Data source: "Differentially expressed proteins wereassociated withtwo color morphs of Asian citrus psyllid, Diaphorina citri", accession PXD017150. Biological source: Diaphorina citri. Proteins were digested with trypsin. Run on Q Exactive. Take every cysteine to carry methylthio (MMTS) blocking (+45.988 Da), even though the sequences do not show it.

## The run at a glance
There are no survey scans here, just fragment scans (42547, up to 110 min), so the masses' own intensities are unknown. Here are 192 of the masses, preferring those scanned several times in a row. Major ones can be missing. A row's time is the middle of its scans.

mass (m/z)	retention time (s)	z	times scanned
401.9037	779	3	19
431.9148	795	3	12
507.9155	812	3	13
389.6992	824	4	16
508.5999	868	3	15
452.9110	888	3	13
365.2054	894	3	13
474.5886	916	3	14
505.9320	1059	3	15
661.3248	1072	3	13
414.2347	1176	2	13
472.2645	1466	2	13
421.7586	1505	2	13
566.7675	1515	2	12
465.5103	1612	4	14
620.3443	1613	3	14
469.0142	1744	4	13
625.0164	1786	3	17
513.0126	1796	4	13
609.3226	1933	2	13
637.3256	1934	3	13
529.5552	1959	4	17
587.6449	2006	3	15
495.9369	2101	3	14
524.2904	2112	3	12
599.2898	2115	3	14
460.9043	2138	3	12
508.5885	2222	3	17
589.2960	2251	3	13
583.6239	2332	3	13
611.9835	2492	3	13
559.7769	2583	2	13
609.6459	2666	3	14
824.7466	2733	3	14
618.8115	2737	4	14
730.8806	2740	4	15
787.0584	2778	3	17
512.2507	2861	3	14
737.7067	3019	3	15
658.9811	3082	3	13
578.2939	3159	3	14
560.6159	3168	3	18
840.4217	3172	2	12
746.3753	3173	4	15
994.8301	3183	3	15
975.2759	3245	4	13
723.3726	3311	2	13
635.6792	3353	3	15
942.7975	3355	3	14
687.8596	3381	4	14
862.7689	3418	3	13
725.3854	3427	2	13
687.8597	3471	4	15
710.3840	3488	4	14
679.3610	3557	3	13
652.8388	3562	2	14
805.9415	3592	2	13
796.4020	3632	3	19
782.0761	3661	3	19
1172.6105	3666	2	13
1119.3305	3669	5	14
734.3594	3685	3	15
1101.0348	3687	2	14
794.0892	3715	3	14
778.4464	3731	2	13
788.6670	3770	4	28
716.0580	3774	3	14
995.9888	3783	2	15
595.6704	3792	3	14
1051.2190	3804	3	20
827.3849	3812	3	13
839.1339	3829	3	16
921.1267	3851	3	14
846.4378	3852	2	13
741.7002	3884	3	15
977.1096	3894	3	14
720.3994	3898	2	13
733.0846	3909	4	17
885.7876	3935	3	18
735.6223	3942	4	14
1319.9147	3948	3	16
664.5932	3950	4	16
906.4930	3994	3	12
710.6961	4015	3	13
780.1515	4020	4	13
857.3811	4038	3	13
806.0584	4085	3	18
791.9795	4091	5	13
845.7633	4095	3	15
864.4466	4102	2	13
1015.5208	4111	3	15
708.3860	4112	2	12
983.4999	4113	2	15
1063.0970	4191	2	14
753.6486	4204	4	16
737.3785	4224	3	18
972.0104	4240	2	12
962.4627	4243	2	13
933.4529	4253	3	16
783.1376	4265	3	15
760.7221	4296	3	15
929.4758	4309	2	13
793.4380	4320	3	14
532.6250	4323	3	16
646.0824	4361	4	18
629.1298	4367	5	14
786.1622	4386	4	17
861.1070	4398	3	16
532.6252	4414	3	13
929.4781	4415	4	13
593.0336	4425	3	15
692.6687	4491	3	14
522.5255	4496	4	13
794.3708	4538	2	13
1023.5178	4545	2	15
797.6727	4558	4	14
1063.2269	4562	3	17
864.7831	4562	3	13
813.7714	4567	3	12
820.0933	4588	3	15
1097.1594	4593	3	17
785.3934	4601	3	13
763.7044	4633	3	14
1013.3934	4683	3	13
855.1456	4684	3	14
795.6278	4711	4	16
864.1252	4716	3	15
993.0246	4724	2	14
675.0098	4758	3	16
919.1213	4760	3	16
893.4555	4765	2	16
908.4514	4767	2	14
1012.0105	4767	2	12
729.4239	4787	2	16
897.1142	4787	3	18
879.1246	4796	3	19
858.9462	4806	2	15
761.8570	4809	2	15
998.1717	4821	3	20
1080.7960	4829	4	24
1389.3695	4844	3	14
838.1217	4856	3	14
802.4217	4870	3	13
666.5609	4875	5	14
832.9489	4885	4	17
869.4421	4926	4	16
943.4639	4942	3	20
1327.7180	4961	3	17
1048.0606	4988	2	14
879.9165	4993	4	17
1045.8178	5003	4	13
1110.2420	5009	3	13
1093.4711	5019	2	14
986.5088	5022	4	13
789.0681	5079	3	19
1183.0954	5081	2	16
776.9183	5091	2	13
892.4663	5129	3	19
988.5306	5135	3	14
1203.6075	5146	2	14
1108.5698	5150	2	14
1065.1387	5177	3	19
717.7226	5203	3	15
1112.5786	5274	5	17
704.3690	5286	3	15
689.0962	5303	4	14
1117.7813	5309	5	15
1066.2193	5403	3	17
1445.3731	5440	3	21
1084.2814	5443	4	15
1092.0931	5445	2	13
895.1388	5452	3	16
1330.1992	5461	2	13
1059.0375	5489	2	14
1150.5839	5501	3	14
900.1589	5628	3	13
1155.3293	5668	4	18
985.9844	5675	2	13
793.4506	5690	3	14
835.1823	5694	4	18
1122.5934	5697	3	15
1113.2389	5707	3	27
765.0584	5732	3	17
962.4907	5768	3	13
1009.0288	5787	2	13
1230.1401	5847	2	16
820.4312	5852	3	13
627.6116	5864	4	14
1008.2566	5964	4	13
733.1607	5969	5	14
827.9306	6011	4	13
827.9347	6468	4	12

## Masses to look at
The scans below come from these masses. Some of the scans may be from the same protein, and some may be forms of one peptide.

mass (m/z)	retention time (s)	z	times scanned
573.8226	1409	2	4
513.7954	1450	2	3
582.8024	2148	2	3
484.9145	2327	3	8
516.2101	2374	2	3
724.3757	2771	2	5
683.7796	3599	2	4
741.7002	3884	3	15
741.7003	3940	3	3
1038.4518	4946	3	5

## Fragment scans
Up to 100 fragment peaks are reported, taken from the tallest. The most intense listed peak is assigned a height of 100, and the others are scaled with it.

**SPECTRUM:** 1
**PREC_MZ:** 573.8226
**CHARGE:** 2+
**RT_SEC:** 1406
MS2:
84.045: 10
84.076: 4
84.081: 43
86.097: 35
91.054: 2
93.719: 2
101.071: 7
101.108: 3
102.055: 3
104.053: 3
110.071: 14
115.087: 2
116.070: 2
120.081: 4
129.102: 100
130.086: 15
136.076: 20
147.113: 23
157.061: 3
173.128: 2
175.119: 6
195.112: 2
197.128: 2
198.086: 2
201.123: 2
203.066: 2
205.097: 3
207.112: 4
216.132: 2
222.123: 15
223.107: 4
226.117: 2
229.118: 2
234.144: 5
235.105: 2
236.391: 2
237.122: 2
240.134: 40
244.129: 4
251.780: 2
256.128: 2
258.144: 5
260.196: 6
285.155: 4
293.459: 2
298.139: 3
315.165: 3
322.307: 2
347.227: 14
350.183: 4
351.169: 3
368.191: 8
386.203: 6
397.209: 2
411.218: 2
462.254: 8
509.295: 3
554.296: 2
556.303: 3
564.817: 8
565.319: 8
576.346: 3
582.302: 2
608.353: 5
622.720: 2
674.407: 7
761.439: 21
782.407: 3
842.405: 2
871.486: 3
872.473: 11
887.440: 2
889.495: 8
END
Labelled peaks:
- 147.113: y1+ +K
- 260.196: y2+ +L
- 347.227: y3+ +S
- 462.254: y4+ +D
- 674.407: y6+ +VL
- 761.439: y7+ +S
- 889.495: y8+ +Q
- 509.295: y9++ +K
- 258.144: b2+ +EK
- 386.203: b3+ +Q
- 887.440: b8+
- 129.102: y1-H2O+
- 130.086: y1-NH3+
- 871.486: y8-H2O+
- 872.473: y8-NH3+
- 240.134: b2-H2O+
- 368.191: b3-H2O+
- 554.296: b5-H2O+
- 782.407: b7-H2O+
- 102.055: a1+
- 564.817: prec-H2O++
- 173.128: internal-SL-CO
- 201.123: internal-SL
- 203.066: internal-DS
- 229.118: internal-LD
- 315.165: internal-QSV
- 84.045: immonium E-H2O
- 84.081: immonium K-NH3
- 86.097: immonium L/I
- 101.071: immonium Q
- 101.108: immonium K
- 565.319: prec-H2O++ isotope
Ranking:
* EKQSVLDSLK | 99%

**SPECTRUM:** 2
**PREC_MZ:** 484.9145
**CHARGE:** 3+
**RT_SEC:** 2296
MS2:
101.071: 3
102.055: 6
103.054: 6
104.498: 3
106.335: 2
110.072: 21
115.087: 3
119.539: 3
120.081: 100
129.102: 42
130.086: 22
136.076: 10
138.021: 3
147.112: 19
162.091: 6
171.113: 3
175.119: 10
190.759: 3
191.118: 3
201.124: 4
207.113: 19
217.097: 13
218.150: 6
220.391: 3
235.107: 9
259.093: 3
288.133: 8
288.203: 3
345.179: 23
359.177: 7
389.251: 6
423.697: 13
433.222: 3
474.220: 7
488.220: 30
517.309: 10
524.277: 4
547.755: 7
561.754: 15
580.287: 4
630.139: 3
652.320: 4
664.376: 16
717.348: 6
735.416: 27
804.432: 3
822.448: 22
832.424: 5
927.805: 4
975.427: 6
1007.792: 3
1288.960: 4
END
Labelled peaks:
- 147.112: y1+ +K
- 218.150: y2+ +A
- 433.222: b3+ +FRE
- 580.287: b4+ +F
- 717.348: b5+ +H
- 359.177: b5++
- 423.697: b6++ +E
- 975.427: b7+ +E
- 488.220: b7++
- 561.754: b8++ +F
- 129.102: y1-H2O+
- 130.086: y1-NH3+
- 201.124: y2-NH3+
- 259.093: internal-EE
- 102.055: immonium E
- 110.072: immonium H
- 120.081: immonium F
Ranking:
* FREFHEEFLAK | 99%
Likely also present: FSAFQTLR (2+, m/z 485.26): y1+ 175.119, b2+ 235.107, y2+ 288.203, y3+ 389.251, y4+ 517.309, y5+ 664.376, y6+ 735.416, y7+ 822.448

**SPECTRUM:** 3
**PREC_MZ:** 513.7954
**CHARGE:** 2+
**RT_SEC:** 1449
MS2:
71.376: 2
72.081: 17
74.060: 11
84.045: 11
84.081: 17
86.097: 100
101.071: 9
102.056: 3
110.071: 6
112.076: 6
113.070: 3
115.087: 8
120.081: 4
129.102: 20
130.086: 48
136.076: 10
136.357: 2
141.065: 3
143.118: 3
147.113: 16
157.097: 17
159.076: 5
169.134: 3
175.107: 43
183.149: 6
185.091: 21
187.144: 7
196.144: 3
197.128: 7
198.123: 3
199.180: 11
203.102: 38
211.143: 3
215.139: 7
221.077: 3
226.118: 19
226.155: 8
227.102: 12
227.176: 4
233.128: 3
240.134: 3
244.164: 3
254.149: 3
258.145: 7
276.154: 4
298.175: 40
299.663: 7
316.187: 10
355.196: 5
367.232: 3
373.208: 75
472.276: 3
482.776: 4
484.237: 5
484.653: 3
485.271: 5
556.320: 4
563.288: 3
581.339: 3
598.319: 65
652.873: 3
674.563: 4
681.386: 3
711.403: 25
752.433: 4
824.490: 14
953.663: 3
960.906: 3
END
Labelled peaks:
- 147.113: y1+ +K
- 276.154: y2+ +E
- 373.208: y3+ +P
- 598.319: y5+ +PQ
- 299.663: y5++
- 711.403: y6+ +L
- 824.490: y7+ +I
- 203.102: b2+ +TT
- 316.187: b3+ +I
- 129.102: y1-H2O+
- 130.086: y1-NH3+
- 258.145: y2-H2O+
- 355.196: y3-H2O+
- 484.237: y4-NH3+
- 185.091: b2-H2O+
- 298.175: b3-H2O+
- 74.060: a1+
- 175.107: a2+
- 183.149: internal-LP-CO
- 187.144: internal-TI-CO
- 197.128: internal-TI-H2O
- 198.123: internal-PQ-CO
- 199.180: internal-IL-CO
- 211.143: internal-LP
- 215.139: internal-TI
- 226.118: internal-PQ
- 227.102: internal-PE
- 227.176: internal-IL
- 84.045: immonium E-H2O
- 84.081: immonium K-NH3
- 86.097: immonium L/I
- 101.071: immonium Q
- 102.056: immonium E
Ranking:
* TTILPQPEK | 99%

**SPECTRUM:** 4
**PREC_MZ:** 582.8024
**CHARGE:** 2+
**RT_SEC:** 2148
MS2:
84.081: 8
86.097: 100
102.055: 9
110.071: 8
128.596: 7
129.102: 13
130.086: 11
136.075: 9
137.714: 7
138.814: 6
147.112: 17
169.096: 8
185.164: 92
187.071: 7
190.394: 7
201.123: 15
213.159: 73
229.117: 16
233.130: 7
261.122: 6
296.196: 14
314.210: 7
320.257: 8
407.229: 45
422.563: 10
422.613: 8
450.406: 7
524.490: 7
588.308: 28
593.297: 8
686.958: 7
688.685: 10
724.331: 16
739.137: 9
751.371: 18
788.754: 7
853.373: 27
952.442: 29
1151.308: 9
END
Labelled peaks:
- 147.112: y1+ +K
- 407.229: y3+ +PY
- 593.297: y5+ +GE
- 724.331: y6+ +M
- 853.373: y7+ +E
- 952.442: y8+ +V
- 213.159: b2+ +VL
- 129.102: y1-H2O+
- 130.086: y1-NH3+
- 185.164: a2+
- 187.071: internal-GE
- 201.123: internal-VE-CO
- 229.117: internal-VE
- 233.130: internal-PY-CO
- 261.122: internal-PY
- 84.081: immonium K-NH3
- 86.097: immonium L/I
- 102.055: immonium E
- 136.075: immonium Y
Ranking:
* VLVEMGEPYK | 99%

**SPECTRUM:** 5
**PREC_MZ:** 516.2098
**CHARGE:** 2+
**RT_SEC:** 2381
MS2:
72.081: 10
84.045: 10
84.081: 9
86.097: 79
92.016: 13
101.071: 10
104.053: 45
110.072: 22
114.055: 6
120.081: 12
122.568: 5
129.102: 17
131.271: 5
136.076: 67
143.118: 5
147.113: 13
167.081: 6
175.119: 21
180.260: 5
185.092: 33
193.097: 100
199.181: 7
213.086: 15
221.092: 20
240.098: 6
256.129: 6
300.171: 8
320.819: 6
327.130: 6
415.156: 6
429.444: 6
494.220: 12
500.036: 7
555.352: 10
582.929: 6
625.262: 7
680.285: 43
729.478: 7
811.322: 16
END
Labelled peaks:
- 175.119: y1+ +R
- 494.220: y4+ +CGL
- 680.285: y6+ +GE
- 811.322: y7+ +M
- 221.092: b2+ +GY
- 193.097: a2+
- 84.045: immonium E-H2O
- 86.097: immonium L/I
- 104.053: immonium M
- 136.076: immonium Y
Ranking:
* GYMGECGLR | 99%

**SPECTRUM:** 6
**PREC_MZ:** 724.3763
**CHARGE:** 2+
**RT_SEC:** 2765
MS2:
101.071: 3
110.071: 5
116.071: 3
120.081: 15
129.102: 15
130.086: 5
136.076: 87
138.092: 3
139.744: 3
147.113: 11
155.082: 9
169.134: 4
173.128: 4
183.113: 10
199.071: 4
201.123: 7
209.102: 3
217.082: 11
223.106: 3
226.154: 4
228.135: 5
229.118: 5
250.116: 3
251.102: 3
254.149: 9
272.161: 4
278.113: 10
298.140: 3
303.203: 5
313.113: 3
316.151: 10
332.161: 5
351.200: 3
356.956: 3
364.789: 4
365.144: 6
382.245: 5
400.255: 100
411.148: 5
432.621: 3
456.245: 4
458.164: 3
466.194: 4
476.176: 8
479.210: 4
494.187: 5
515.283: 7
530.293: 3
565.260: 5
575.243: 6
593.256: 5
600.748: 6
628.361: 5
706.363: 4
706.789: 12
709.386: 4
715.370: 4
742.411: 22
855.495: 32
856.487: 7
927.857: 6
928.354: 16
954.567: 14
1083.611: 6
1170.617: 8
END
Labelled peaks:
- 147.113: y1+ +K
- 303.203: y3+ +GV
- 400.255: y4+ +P
- 515.283: y5+ +D
- 628.361: y6+ +L
- 742.411: y7+ +N
- 855.495: y8+ +I
- 954.567: y9+ +V
- 1083.611: y10+ +E
- 278.113: b3+ +GGY
- 365.144: b4+ +S
- 494.187: b5+ +E
- 593.256: b6+ +V
- 129.102: y1-H2O+
- 130.086: y1-NH3+
- 382.245: y4-H2O+
- 476.176: b5-H2O+
- 575.243: b6-H2O+
- 250.116: a3+
- 466.194: a5+
- 565.260: a6+
- 715.370: prec-H2O++
- 155.082: internal-PG
- 199.071: internal-SE-H2O
- 201.123: internal-EV-CO
- 217.082: internal-SE
- 223.106: internal-YS-CO
- 228.135: internal-IN
- 229.118: internal-EV
- 251.102: internal-YS
- 254.149: internal-PGV
- 298.140: internal-SEV-H2O
- 316.151: internal-SEV
- 456.245: internal-EVIN
- 479.210: internal-YSEV
- 136.076: immonium Y
Ranking:
* GGYSEVINLDPGVK | 99%

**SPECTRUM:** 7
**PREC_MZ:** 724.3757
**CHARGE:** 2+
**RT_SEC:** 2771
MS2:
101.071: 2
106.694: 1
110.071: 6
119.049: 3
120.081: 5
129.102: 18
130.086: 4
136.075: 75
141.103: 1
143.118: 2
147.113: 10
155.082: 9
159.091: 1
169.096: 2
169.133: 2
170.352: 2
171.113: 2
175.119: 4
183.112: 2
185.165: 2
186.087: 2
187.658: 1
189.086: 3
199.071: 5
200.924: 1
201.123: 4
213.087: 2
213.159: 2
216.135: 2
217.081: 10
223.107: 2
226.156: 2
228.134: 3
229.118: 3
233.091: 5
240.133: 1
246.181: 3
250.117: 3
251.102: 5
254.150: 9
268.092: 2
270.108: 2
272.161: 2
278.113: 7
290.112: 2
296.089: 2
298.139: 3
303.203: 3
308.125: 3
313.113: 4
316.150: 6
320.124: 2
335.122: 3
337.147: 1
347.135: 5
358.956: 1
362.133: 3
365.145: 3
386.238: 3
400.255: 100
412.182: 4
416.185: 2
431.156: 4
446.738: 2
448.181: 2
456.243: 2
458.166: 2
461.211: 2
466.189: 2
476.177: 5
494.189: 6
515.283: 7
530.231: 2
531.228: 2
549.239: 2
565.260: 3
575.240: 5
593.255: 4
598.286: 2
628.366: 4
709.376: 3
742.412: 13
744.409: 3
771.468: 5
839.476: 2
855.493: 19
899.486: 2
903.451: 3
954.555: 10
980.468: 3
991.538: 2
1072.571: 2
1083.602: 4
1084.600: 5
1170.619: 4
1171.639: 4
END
The same precursor as scan 6 and at about the same time. Recurring here: scan 6's y3+, y4+, y5+, y6+, y7+, y8+, y9+ and y10+.
Labelled peaks:
- 147.113: y1+ +K
- 246.181: y2+ +V
- 303.203: y3+ +G
- 400.255: y4+ +P
- 515.283: y5+ +D
- 628.366: y6+ +L
- 742.412: y7+ +N
- 855.493: y8+ +I
- 954.555: y9+ +V
- 1083.602: y10+ +E
- 278.113: b3+ +GGY
- 365.145: b4+ +S
- 494.189: b5+ +E
- 593.255: b6+ +V
- 129.102: y1-H2O+
- 130.086: y1-NH3+
- 347.135: b4-H2O+
- 476.177: b5-H2O+
- 575.240: b6-H2O+
- 250.117: a3+
- 337.147: a4+
- 466.189: a5+
- 565.260: a6+
- 155.082: internal-PG
- 185.165: internal-VI-CO
- 189.086: internal-SE-CO
- 199.071: internal-SE-H2O
- 201.123: internal-EV-CO
- 213.087: internal-DP
- 213.159: internal-VI
- 217.081: internal-SE
- 223.107: internal-YS-CO
- 228.134: internal-IN
- 229.118: internal-EV
- 233.091: internal-YS-H2O
- 251.102: internal-YS
- 254.150: internal-PGV
- 270.108: internal-DPG
- 290.112: internal-GYS-H2O
- 298.139: internal-SEV-H2O
- 308.125: internal-GYS
- 316.150: internal-SEV
- 456.243: internal-EVIN
- 136.075: immonium Y
- 1084.600: y10+ isotope
Ranking:
* GGYSEVINLDPGVK | 99%

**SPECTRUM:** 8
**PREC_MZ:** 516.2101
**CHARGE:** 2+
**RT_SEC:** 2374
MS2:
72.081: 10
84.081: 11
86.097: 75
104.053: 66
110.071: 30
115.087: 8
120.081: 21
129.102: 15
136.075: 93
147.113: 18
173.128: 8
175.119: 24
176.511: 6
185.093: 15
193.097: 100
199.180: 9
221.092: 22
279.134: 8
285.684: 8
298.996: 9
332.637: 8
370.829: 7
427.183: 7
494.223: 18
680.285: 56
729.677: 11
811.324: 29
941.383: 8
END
The same precursor as scan 5 and at about the same time. Recurring here: scan 5's b2+, y1+, y4+, y6+ and y7+.
Labelled peaks:
- 175.119: y1+ +R
- 494.223: y4+ +CGL
- 680.285: y6+ +GE
- 811.324: y7+ +M
- 221.092: b2+ +GY
- 193.097: a2+
- 86.097: immonium L/I
- 104.053: immonium M
- 136.075: immonium Y
Ranking:
* GYMGECGLR | 99%

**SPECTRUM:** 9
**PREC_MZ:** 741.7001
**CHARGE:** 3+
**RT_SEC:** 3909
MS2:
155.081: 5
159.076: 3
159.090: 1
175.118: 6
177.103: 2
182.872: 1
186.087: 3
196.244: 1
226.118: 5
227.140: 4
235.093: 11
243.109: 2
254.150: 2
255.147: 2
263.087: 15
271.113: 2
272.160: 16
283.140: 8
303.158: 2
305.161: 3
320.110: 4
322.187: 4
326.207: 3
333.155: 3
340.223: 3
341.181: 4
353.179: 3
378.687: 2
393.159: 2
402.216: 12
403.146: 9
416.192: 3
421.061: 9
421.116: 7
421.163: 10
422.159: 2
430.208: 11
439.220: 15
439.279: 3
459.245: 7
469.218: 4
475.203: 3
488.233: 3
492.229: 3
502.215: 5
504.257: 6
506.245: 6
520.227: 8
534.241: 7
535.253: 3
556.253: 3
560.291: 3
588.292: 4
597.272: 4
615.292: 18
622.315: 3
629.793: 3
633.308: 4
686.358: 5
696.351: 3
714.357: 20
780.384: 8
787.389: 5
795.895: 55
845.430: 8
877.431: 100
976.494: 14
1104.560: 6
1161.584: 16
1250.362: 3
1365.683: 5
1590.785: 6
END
Labelled peaks:
- 175.118: y1+ +R
- 322.187: y2+ +F
- 459.245: y3+ +H
- 622.315: y4+ +Y
- 780.384: y6+ +GT
- 877.431: y7+ +P
- 439.220: y7++
- 976.494: y8+ +V
- 1104.560: y9+ +Q
- 1161.584: y10+ +G
- 1365.683: y12+ +GF
- 1590.785: y15+ +PGA
- 795.895: y15++
- 845.430: y16++ +V
- 159.076: b2+ +TG
- 272.160: b3+ +I
- 421.163: b4+ +C
- 534.241: b5+ +I
- 633.308: b6+ +V
- 787.389: b8+ +PG
- 305.161: y2-NH3+
- 353.179: y5-H2O++
- 430.208: y7-H2O++
- 254.150: b3-H2O+
- 403.146: b4-H2O+
- 615.292: b6-H2O+
- 393.159: a4+
- 506.245: a5+
- 155.081: internal-PG
- 186.087: internal-GQ
- 226.118: internal-PGA
- 235.093: internal-IC-CO
- 263.087: internal-IC
- 283.140: internal-PGAG
- 320.110: internal-GIC
- 333.155: internal-FGQ
- 556.253: internal-PGTYH
Ranking:
* TGICIVPGAGFGQVPGTYHFR | 99%

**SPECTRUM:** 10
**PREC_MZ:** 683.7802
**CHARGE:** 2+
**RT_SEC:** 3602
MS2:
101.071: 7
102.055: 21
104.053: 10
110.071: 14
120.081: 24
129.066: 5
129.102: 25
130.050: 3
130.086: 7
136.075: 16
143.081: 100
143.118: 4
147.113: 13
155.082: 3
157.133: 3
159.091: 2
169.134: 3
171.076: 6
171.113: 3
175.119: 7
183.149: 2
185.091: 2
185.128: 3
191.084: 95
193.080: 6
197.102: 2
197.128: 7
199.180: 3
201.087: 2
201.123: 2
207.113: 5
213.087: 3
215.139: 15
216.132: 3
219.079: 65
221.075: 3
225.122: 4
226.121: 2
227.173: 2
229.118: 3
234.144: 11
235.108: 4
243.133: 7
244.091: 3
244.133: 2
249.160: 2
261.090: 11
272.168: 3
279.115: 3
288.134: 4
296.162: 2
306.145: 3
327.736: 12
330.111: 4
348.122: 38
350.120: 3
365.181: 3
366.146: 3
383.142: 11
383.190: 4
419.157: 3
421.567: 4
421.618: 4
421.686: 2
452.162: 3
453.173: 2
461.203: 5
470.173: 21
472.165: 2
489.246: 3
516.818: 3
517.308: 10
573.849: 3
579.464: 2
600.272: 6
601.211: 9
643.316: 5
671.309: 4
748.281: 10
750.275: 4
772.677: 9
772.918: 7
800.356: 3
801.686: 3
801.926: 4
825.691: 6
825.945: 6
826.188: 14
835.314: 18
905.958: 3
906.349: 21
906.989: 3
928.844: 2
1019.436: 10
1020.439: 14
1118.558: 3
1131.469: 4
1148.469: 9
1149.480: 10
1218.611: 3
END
Labelled peaks:
- 147.113: y1+ +K
- 234.144: y2+ +S
- 383.142: y3+ +C
- 470.173: y4+ +S
- 601.211: y5+ +M
- 748.281: y6+ +F
- 835.314: y7+ +S
- 906.349: y8+ +A
- 1019.436: y9+ +L
- 1148.469: y10+ +E
- 219.079: b2+ +SM
- 348.122: b3+ +E
- 461.203: b4+ +L
- 129.102: y1-H2O+
- 130.086: y1-NH3+
- 216.132: y2-H2O+
- 452.162: y4-H2O+
- 330.111: b3-H2O+
- 191.084: a2+
- 157.133: internal-LA-CO
- 185.128: internal-LA
- 207.113: internal-SF-CO
- 215.139: internal-EL-CO
- 225.122: internal-EL-H2O
- 235.108: internal-SF
- 243.133: internal-EL
- 261.090: internal-ME
- 279.115: internal-FM
- 288.134: internal-ASF-H2O
- 306.145: internal-ASF
- 366.146: internal-SFM
- 102.055: immonium E
- 104.053: immonium M
- 120.081: immonium F
- 1149.480: y10+ isotope
Ranking:
* SMELASFMSCSK | 99%

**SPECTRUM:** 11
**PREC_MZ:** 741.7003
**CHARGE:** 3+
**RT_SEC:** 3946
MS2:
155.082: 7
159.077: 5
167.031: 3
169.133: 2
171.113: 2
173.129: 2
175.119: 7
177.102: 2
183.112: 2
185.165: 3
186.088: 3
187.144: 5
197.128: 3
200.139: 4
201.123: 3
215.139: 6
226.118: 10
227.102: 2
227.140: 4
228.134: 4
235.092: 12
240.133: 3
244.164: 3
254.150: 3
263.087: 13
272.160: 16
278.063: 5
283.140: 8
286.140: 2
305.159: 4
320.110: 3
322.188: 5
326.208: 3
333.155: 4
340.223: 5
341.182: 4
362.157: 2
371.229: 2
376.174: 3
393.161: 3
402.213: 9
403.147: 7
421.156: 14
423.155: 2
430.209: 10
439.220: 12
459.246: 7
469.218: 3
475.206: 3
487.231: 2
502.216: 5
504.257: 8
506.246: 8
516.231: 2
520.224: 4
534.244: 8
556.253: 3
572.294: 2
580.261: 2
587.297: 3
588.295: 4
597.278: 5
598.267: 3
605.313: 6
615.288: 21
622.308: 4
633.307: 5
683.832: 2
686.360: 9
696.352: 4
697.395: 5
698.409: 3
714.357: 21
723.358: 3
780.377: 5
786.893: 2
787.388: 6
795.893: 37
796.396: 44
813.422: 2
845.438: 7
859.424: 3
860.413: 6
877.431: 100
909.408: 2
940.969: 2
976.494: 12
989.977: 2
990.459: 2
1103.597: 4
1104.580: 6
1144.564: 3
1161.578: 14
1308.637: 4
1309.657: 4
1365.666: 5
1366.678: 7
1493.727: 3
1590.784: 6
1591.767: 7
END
Same precursor as scan 9. Shared peaks include that scan's y7+, y7++, y8+, y10+, y12+, y15+, y15++ and y16++.
Labelled peaks:
- 175.119: y1+ +R
- 322.188: y2+ +F
- 459.246: y3+ +H
- 622.308: y4+ +Y
- 723.358: y5+ +T
- 780.377: y6+ +G
- 877.431: y7+ +P
- 439.220: y7++
- 976.494: y8+ +V
- 1161.578: y10+ +GQ
- 1308.637: y11+ +F
- 1365.666: y12+ +G
- 1493.727: y14+ +GA
- 1590.784: y15+ +P
- 795.893: y15++
- 845.438: y16++ +V
- 159.077: b2+ +TG
- 272.160: b3+ +I
- 421.156: b4+ +C
- 534.244: b5+ +I
- 633.307: b6+ +V
- 787.388: b8+ +PG
- 305.159: y2-NH3+
- 859.424: y7-H2O+
- 860.413: y7-NH3+
- 430.209: y7-H2O++
- 1144.564: y10-NH3+
- 572.294: y10-H2O++
- 786.893: y15-H2O++
- 254.150: b3-H2O+
- 403.147: b4-H2O+
- 516.231: b5-H2O+
- 244.164: a3+
- 393.161: a4+
- 506.246: a5+
- 605.313: a6+
- 155.082: internal-PG
- 169.133: internal-VP-CO
- 171.113: internal-GI
- 186.088: internal-GQ
- 197.128: internal-VP
- 200.139: internal-QV-CO
- 226.118: internal-PGA
- 228.134: internal-QV
- 235.092: internal-IC-CO
- 263.087: internal-IC
- 283.140: internal-PGAG
- 320.110: internal-GIC
- 333.155: internal-FGQ
- 362.157: internal-CIV
- 376.174: internal-ICI
- 487.231: internal-PGAGFG
- 556.253: internal-PGTYH
- 796.396: y15++ isotope
- 1366.678: y12+ isotope
Ranking:
* TGICIVPGAGFGQVPGTYHFR | 99%

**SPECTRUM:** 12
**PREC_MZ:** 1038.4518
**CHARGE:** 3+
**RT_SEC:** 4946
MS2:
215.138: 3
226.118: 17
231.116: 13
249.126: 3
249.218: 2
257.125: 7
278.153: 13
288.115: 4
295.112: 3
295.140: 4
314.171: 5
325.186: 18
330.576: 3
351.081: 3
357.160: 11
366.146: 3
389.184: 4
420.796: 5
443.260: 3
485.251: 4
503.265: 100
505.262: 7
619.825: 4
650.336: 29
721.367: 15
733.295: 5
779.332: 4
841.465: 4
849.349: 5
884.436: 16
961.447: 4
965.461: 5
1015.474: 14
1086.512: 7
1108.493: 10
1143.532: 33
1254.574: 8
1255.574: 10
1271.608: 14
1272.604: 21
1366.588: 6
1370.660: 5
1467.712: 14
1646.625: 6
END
Labelled peaks:
- 278.153: y2+ +MK
- 503.265: y4+ +PQ
- 650.336: y5+ +F
- 721.367: y6+ +A
- 884.436: y7+ +Y
- 1015.474: y8+ +M
- 1086.512: y9+ +A
- 1143.532: y10+ +G
- 1370.660: y12+ +VQ
- 1467.712: y13+ +P
- 231.116: b2+ +MV
- 779.332: b7+
- 1108.493: b10+ +SIE
- 1646.625: b15+
- 389.184: y3-NH3+
- 485.251: y4-H2O+
- 1254.574: y11-NH3+
- 849.349: b8-NH3+
- 961.447: b9-H2O+
- 226.118: internal-PQ
- 249.126: internal-TF
- 257.125: internal-QGA
- 295.112: internal-MY
- 325.186: internal-PVQ
- 351.081: internal-SCN
- 357.160: internal-PQM
- 366.146: internal-AMY
- 1255.574: y11-NH3+ isotope
Ranking:
* MVADTFNSIEGMSCNPVQGAMYAFPQMK | 99%

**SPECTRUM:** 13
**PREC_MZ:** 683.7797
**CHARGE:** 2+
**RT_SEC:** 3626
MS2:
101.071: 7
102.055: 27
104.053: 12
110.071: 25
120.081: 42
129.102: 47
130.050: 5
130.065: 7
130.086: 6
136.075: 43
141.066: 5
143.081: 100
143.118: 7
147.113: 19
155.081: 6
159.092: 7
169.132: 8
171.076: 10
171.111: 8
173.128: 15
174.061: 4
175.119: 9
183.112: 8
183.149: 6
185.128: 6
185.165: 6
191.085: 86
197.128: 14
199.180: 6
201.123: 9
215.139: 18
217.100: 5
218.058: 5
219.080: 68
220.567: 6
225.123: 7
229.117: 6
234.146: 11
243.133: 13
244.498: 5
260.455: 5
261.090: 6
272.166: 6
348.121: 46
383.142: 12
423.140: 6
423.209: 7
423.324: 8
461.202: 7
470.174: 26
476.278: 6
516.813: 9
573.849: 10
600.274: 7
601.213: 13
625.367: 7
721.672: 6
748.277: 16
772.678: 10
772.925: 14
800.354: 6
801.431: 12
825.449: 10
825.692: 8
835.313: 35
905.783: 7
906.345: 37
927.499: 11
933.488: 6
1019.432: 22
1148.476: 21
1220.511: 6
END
The same precursor as scan 10 and at about the same time. The peaks in common include that scan's y3+, y4+, y5+, y6+, y7+, y8+, y9+ and y10+.
Labelled peaks:
- 147.113: y1+ +K
- 234.146: y2+ +S
- 383.142: y3+ +C
- 470.174: y4+ +S
- 601.213: y5+ +M
- 748.277: y6+ +F
- 835.313: y7+ +S
- 906.345: y8+ +A
- 1019.432: y9+ +L
- 1148.476: y10+ +E
- 219.080: b2+ +SM
- 348.121: b3+ +E
- 461.202: b4+ +L
- 129.102: y1-H2O+
- 130.086: y1-NH3+
- 191.085: a2+
- 185.128: internal-LA
- 215.139: internal-EL-CO
- 225.123: internal-EL-H2O
- 243.133: internal-EL
- 261.090: internal-ME
- 102.055: immonium E
- 104.053: immonium M
- 120.081: immonium F
Ranking:
* SMELASFMSCSK | 99%

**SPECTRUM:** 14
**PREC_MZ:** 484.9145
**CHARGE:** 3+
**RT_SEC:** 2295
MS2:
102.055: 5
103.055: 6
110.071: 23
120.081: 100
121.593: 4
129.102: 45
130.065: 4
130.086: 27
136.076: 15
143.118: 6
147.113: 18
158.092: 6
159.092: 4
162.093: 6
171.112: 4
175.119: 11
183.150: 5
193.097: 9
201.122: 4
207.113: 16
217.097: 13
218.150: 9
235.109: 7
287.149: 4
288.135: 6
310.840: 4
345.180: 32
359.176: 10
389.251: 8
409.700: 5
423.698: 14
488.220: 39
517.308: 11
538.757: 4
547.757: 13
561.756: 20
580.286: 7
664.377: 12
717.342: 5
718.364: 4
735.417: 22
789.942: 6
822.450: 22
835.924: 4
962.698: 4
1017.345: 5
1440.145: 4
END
Same precursor as scan 2 and at about the same time. Shared peaks include scan 2's b4+, b5+, b5++, b6++, b7++, b8++, y1+ and y2+.
Labelled peaks:
- 147.113: y1+ +K
- 218.150: y2+ +A
- 580.286: b4+
- 717.342: b5+ +H
- 359.176: b5++
- 423.698: b6++ +E
- 488.220: b7++ +E
- 561.756: b8++ +F
- 129.102: y1-H2O+
- 130.086: y1-NH3+
- 201.122: y2-NH3+
- 287.149: b2-NH3+
- 102.055: immonium E
- 110.071: immonium H
- 120.081: immonium F
Ranking:
* FREFHEEFLAK | 99%
Likely also present: FSAFQTLR (2+, m/z 485.26): y1+ 175.119, b2+ 235.109, y3+ 389.251, y4+ 517.308, y5+ 664.377, y6+ 735.417, y7+ 822.450

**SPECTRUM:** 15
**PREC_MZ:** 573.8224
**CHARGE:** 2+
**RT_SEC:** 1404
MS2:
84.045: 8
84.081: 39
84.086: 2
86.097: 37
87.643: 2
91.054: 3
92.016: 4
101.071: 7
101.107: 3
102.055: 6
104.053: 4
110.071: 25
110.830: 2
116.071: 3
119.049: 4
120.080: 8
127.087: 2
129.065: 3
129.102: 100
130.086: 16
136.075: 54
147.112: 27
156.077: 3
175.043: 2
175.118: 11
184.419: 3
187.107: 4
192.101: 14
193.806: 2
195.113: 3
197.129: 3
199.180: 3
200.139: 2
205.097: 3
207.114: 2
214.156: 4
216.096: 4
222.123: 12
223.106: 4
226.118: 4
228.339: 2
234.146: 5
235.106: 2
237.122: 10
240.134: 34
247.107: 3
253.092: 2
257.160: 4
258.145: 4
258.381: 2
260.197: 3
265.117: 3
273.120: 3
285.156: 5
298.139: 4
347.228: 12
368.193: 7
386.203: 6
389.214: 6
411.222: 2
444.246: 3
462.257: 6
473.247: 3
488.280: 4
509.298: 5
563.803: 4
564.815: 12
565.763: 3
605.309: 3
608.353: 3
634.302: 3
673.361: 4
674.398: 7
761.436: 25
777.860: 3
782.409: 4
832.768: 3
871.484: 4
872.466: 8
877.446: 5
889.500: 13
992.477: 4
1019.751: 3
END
Same precursor as scan 1 and at about the same time. Shared peaks include scan 1's y1+, y2+, y3+, y4+, y6+, y7+, y8+ and y9++.
Labelled peaks:
- 147.112: y1+ +K
- 260.197: y2+ +L
- 347.228: y3+ +S
- 462.257: y4+ +D
- 674.398: y6+ +VL
- 761.436: y7+ +S
- 889.500: y8+ +Q
- 509.298: y9++ +K
- 258.145: b2+ +EK
- 386.203: b3+ +Q
- 129.102: y1-H2O+
- 130.086: y1-NH3+
- 444.246: y4-H2O+
- 871.484: y8-H2O+
- 872.466: y8-NH3+
- 240.134: b2-H2O+
- 368.193: b3-H2O+
- 782.409: b7-H2O+
- 102.055: a1+
- 564.815: prec-H2O++
- 84.045: immonium E-H2O
- 84.081: immonium K-NH3
- 86.097: immonium L/I
- 101.071: immonium Q
- 101.107: immonium K
Ranking:
* EKQSVLDSLK | 99%

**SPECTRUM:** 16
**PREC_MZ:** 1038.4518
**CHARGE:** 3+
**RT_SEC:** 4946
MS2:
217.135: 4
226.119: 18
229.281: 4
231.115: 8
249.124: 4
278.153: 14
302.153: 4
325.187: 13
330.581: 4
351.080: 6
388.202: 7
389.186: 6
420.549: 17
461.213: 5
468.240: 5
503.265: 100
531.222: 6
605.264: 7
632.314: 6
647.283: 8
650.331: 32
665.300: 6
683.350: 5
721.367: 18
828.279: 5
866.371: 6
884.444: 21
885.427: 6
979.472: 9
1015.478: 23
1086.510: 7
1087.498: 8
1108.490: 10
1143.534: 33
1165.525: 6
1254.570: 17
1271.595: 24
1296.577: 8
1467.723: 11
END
Same precursor as scan 12 and at about the same time. Recurring here: that scan's y4+, y5+, y6+, y7+, y8+, y9+, y10+ and y13+.
Labelled peaks:
- 278.153: y2+ +MK
- 503.265: y4+ +PQ
- 650.331: y5+ +F
- 721.367: y6+ +A
- 884.444: y7+ +Y
- 1015.478: y8+ +M
- 1086.510: y9+ +A
- 1143.534: y10+ +G
- 1271.595: y11+ +Q
- 1467.723: y13+ +PV
- 231.115: b2+ +MV
- 302.153: b3+ +A
- 665.300: b6+ +DTF
- 866.371: b8+ +NS
- 979.472: b9+ +I
- 1108.490: b10+ +E
- 1165.525: b11+ +G
- 1296.577: b12+ +M
- 388.202: y3-H2O+
- 389.186: y3-NH3+
- 1254.570: y11-NH3+
- 647.283: b6-H2O+
- 226.119: internal-PQ
- 249.124: internal-TF
- 325.187: internal-PVQ
- 351.080: internal-SCN
Ranking:
* MVADTFNSIEGMSCNPVQGAMYAFPQMK | 99%

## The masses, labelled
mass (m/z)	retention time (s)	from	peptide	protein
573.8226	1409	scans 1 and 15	EKQSVLDSLK	alanine transaminase (A0A3Q0J6M8)
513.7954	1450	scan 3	TTILPQPEK	alanine transaminase (A0A3Q0J6M8)
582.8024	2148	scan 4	VLVEMGEPYK	alanine transaminase (A0A3Q0J6M8)
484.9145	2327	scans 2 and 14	FREFHEEFLAK	alanine transaminase (A0A3Q0J6M8)
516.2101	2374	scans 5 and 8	GYMGECGLR	alanine transaminase (A0A3Q0J6M8)
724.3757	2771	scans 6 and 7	GGYSEVINLDPGVK	alanine transaminase (A0A3Q0J6M8)
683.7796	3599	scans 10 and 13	SMELASFMSCSK	alanine transaminase (A0A3Q0J6M8)
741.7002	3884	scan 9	TGICIVPGAGFGQVPGTYHFR	alanine transaminase (A0A3Q0J6M8)
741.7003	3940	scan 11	TGICIVPGAGFGQVPGTYHFR	alanine transaminase (A0A3Q0J6M8)
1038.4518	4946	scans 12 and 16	MVADTFNSIEGMSCNPVQGAMYAFPQMK	alanine transaminase (A0A3Q0J6M8)

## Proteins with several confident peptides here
- Scans 1, 2, 3, 4, 5, 6, 7, 8, 9, 10, 11, 12, 13, 14, 15 and 16: 9 peptides of alanine transaminase (LOC103513332, A0A3Q0J6M8). These scans cover residues 306-350, 391-400, 405-432, 460-489 and 497-507 of its 509 residues.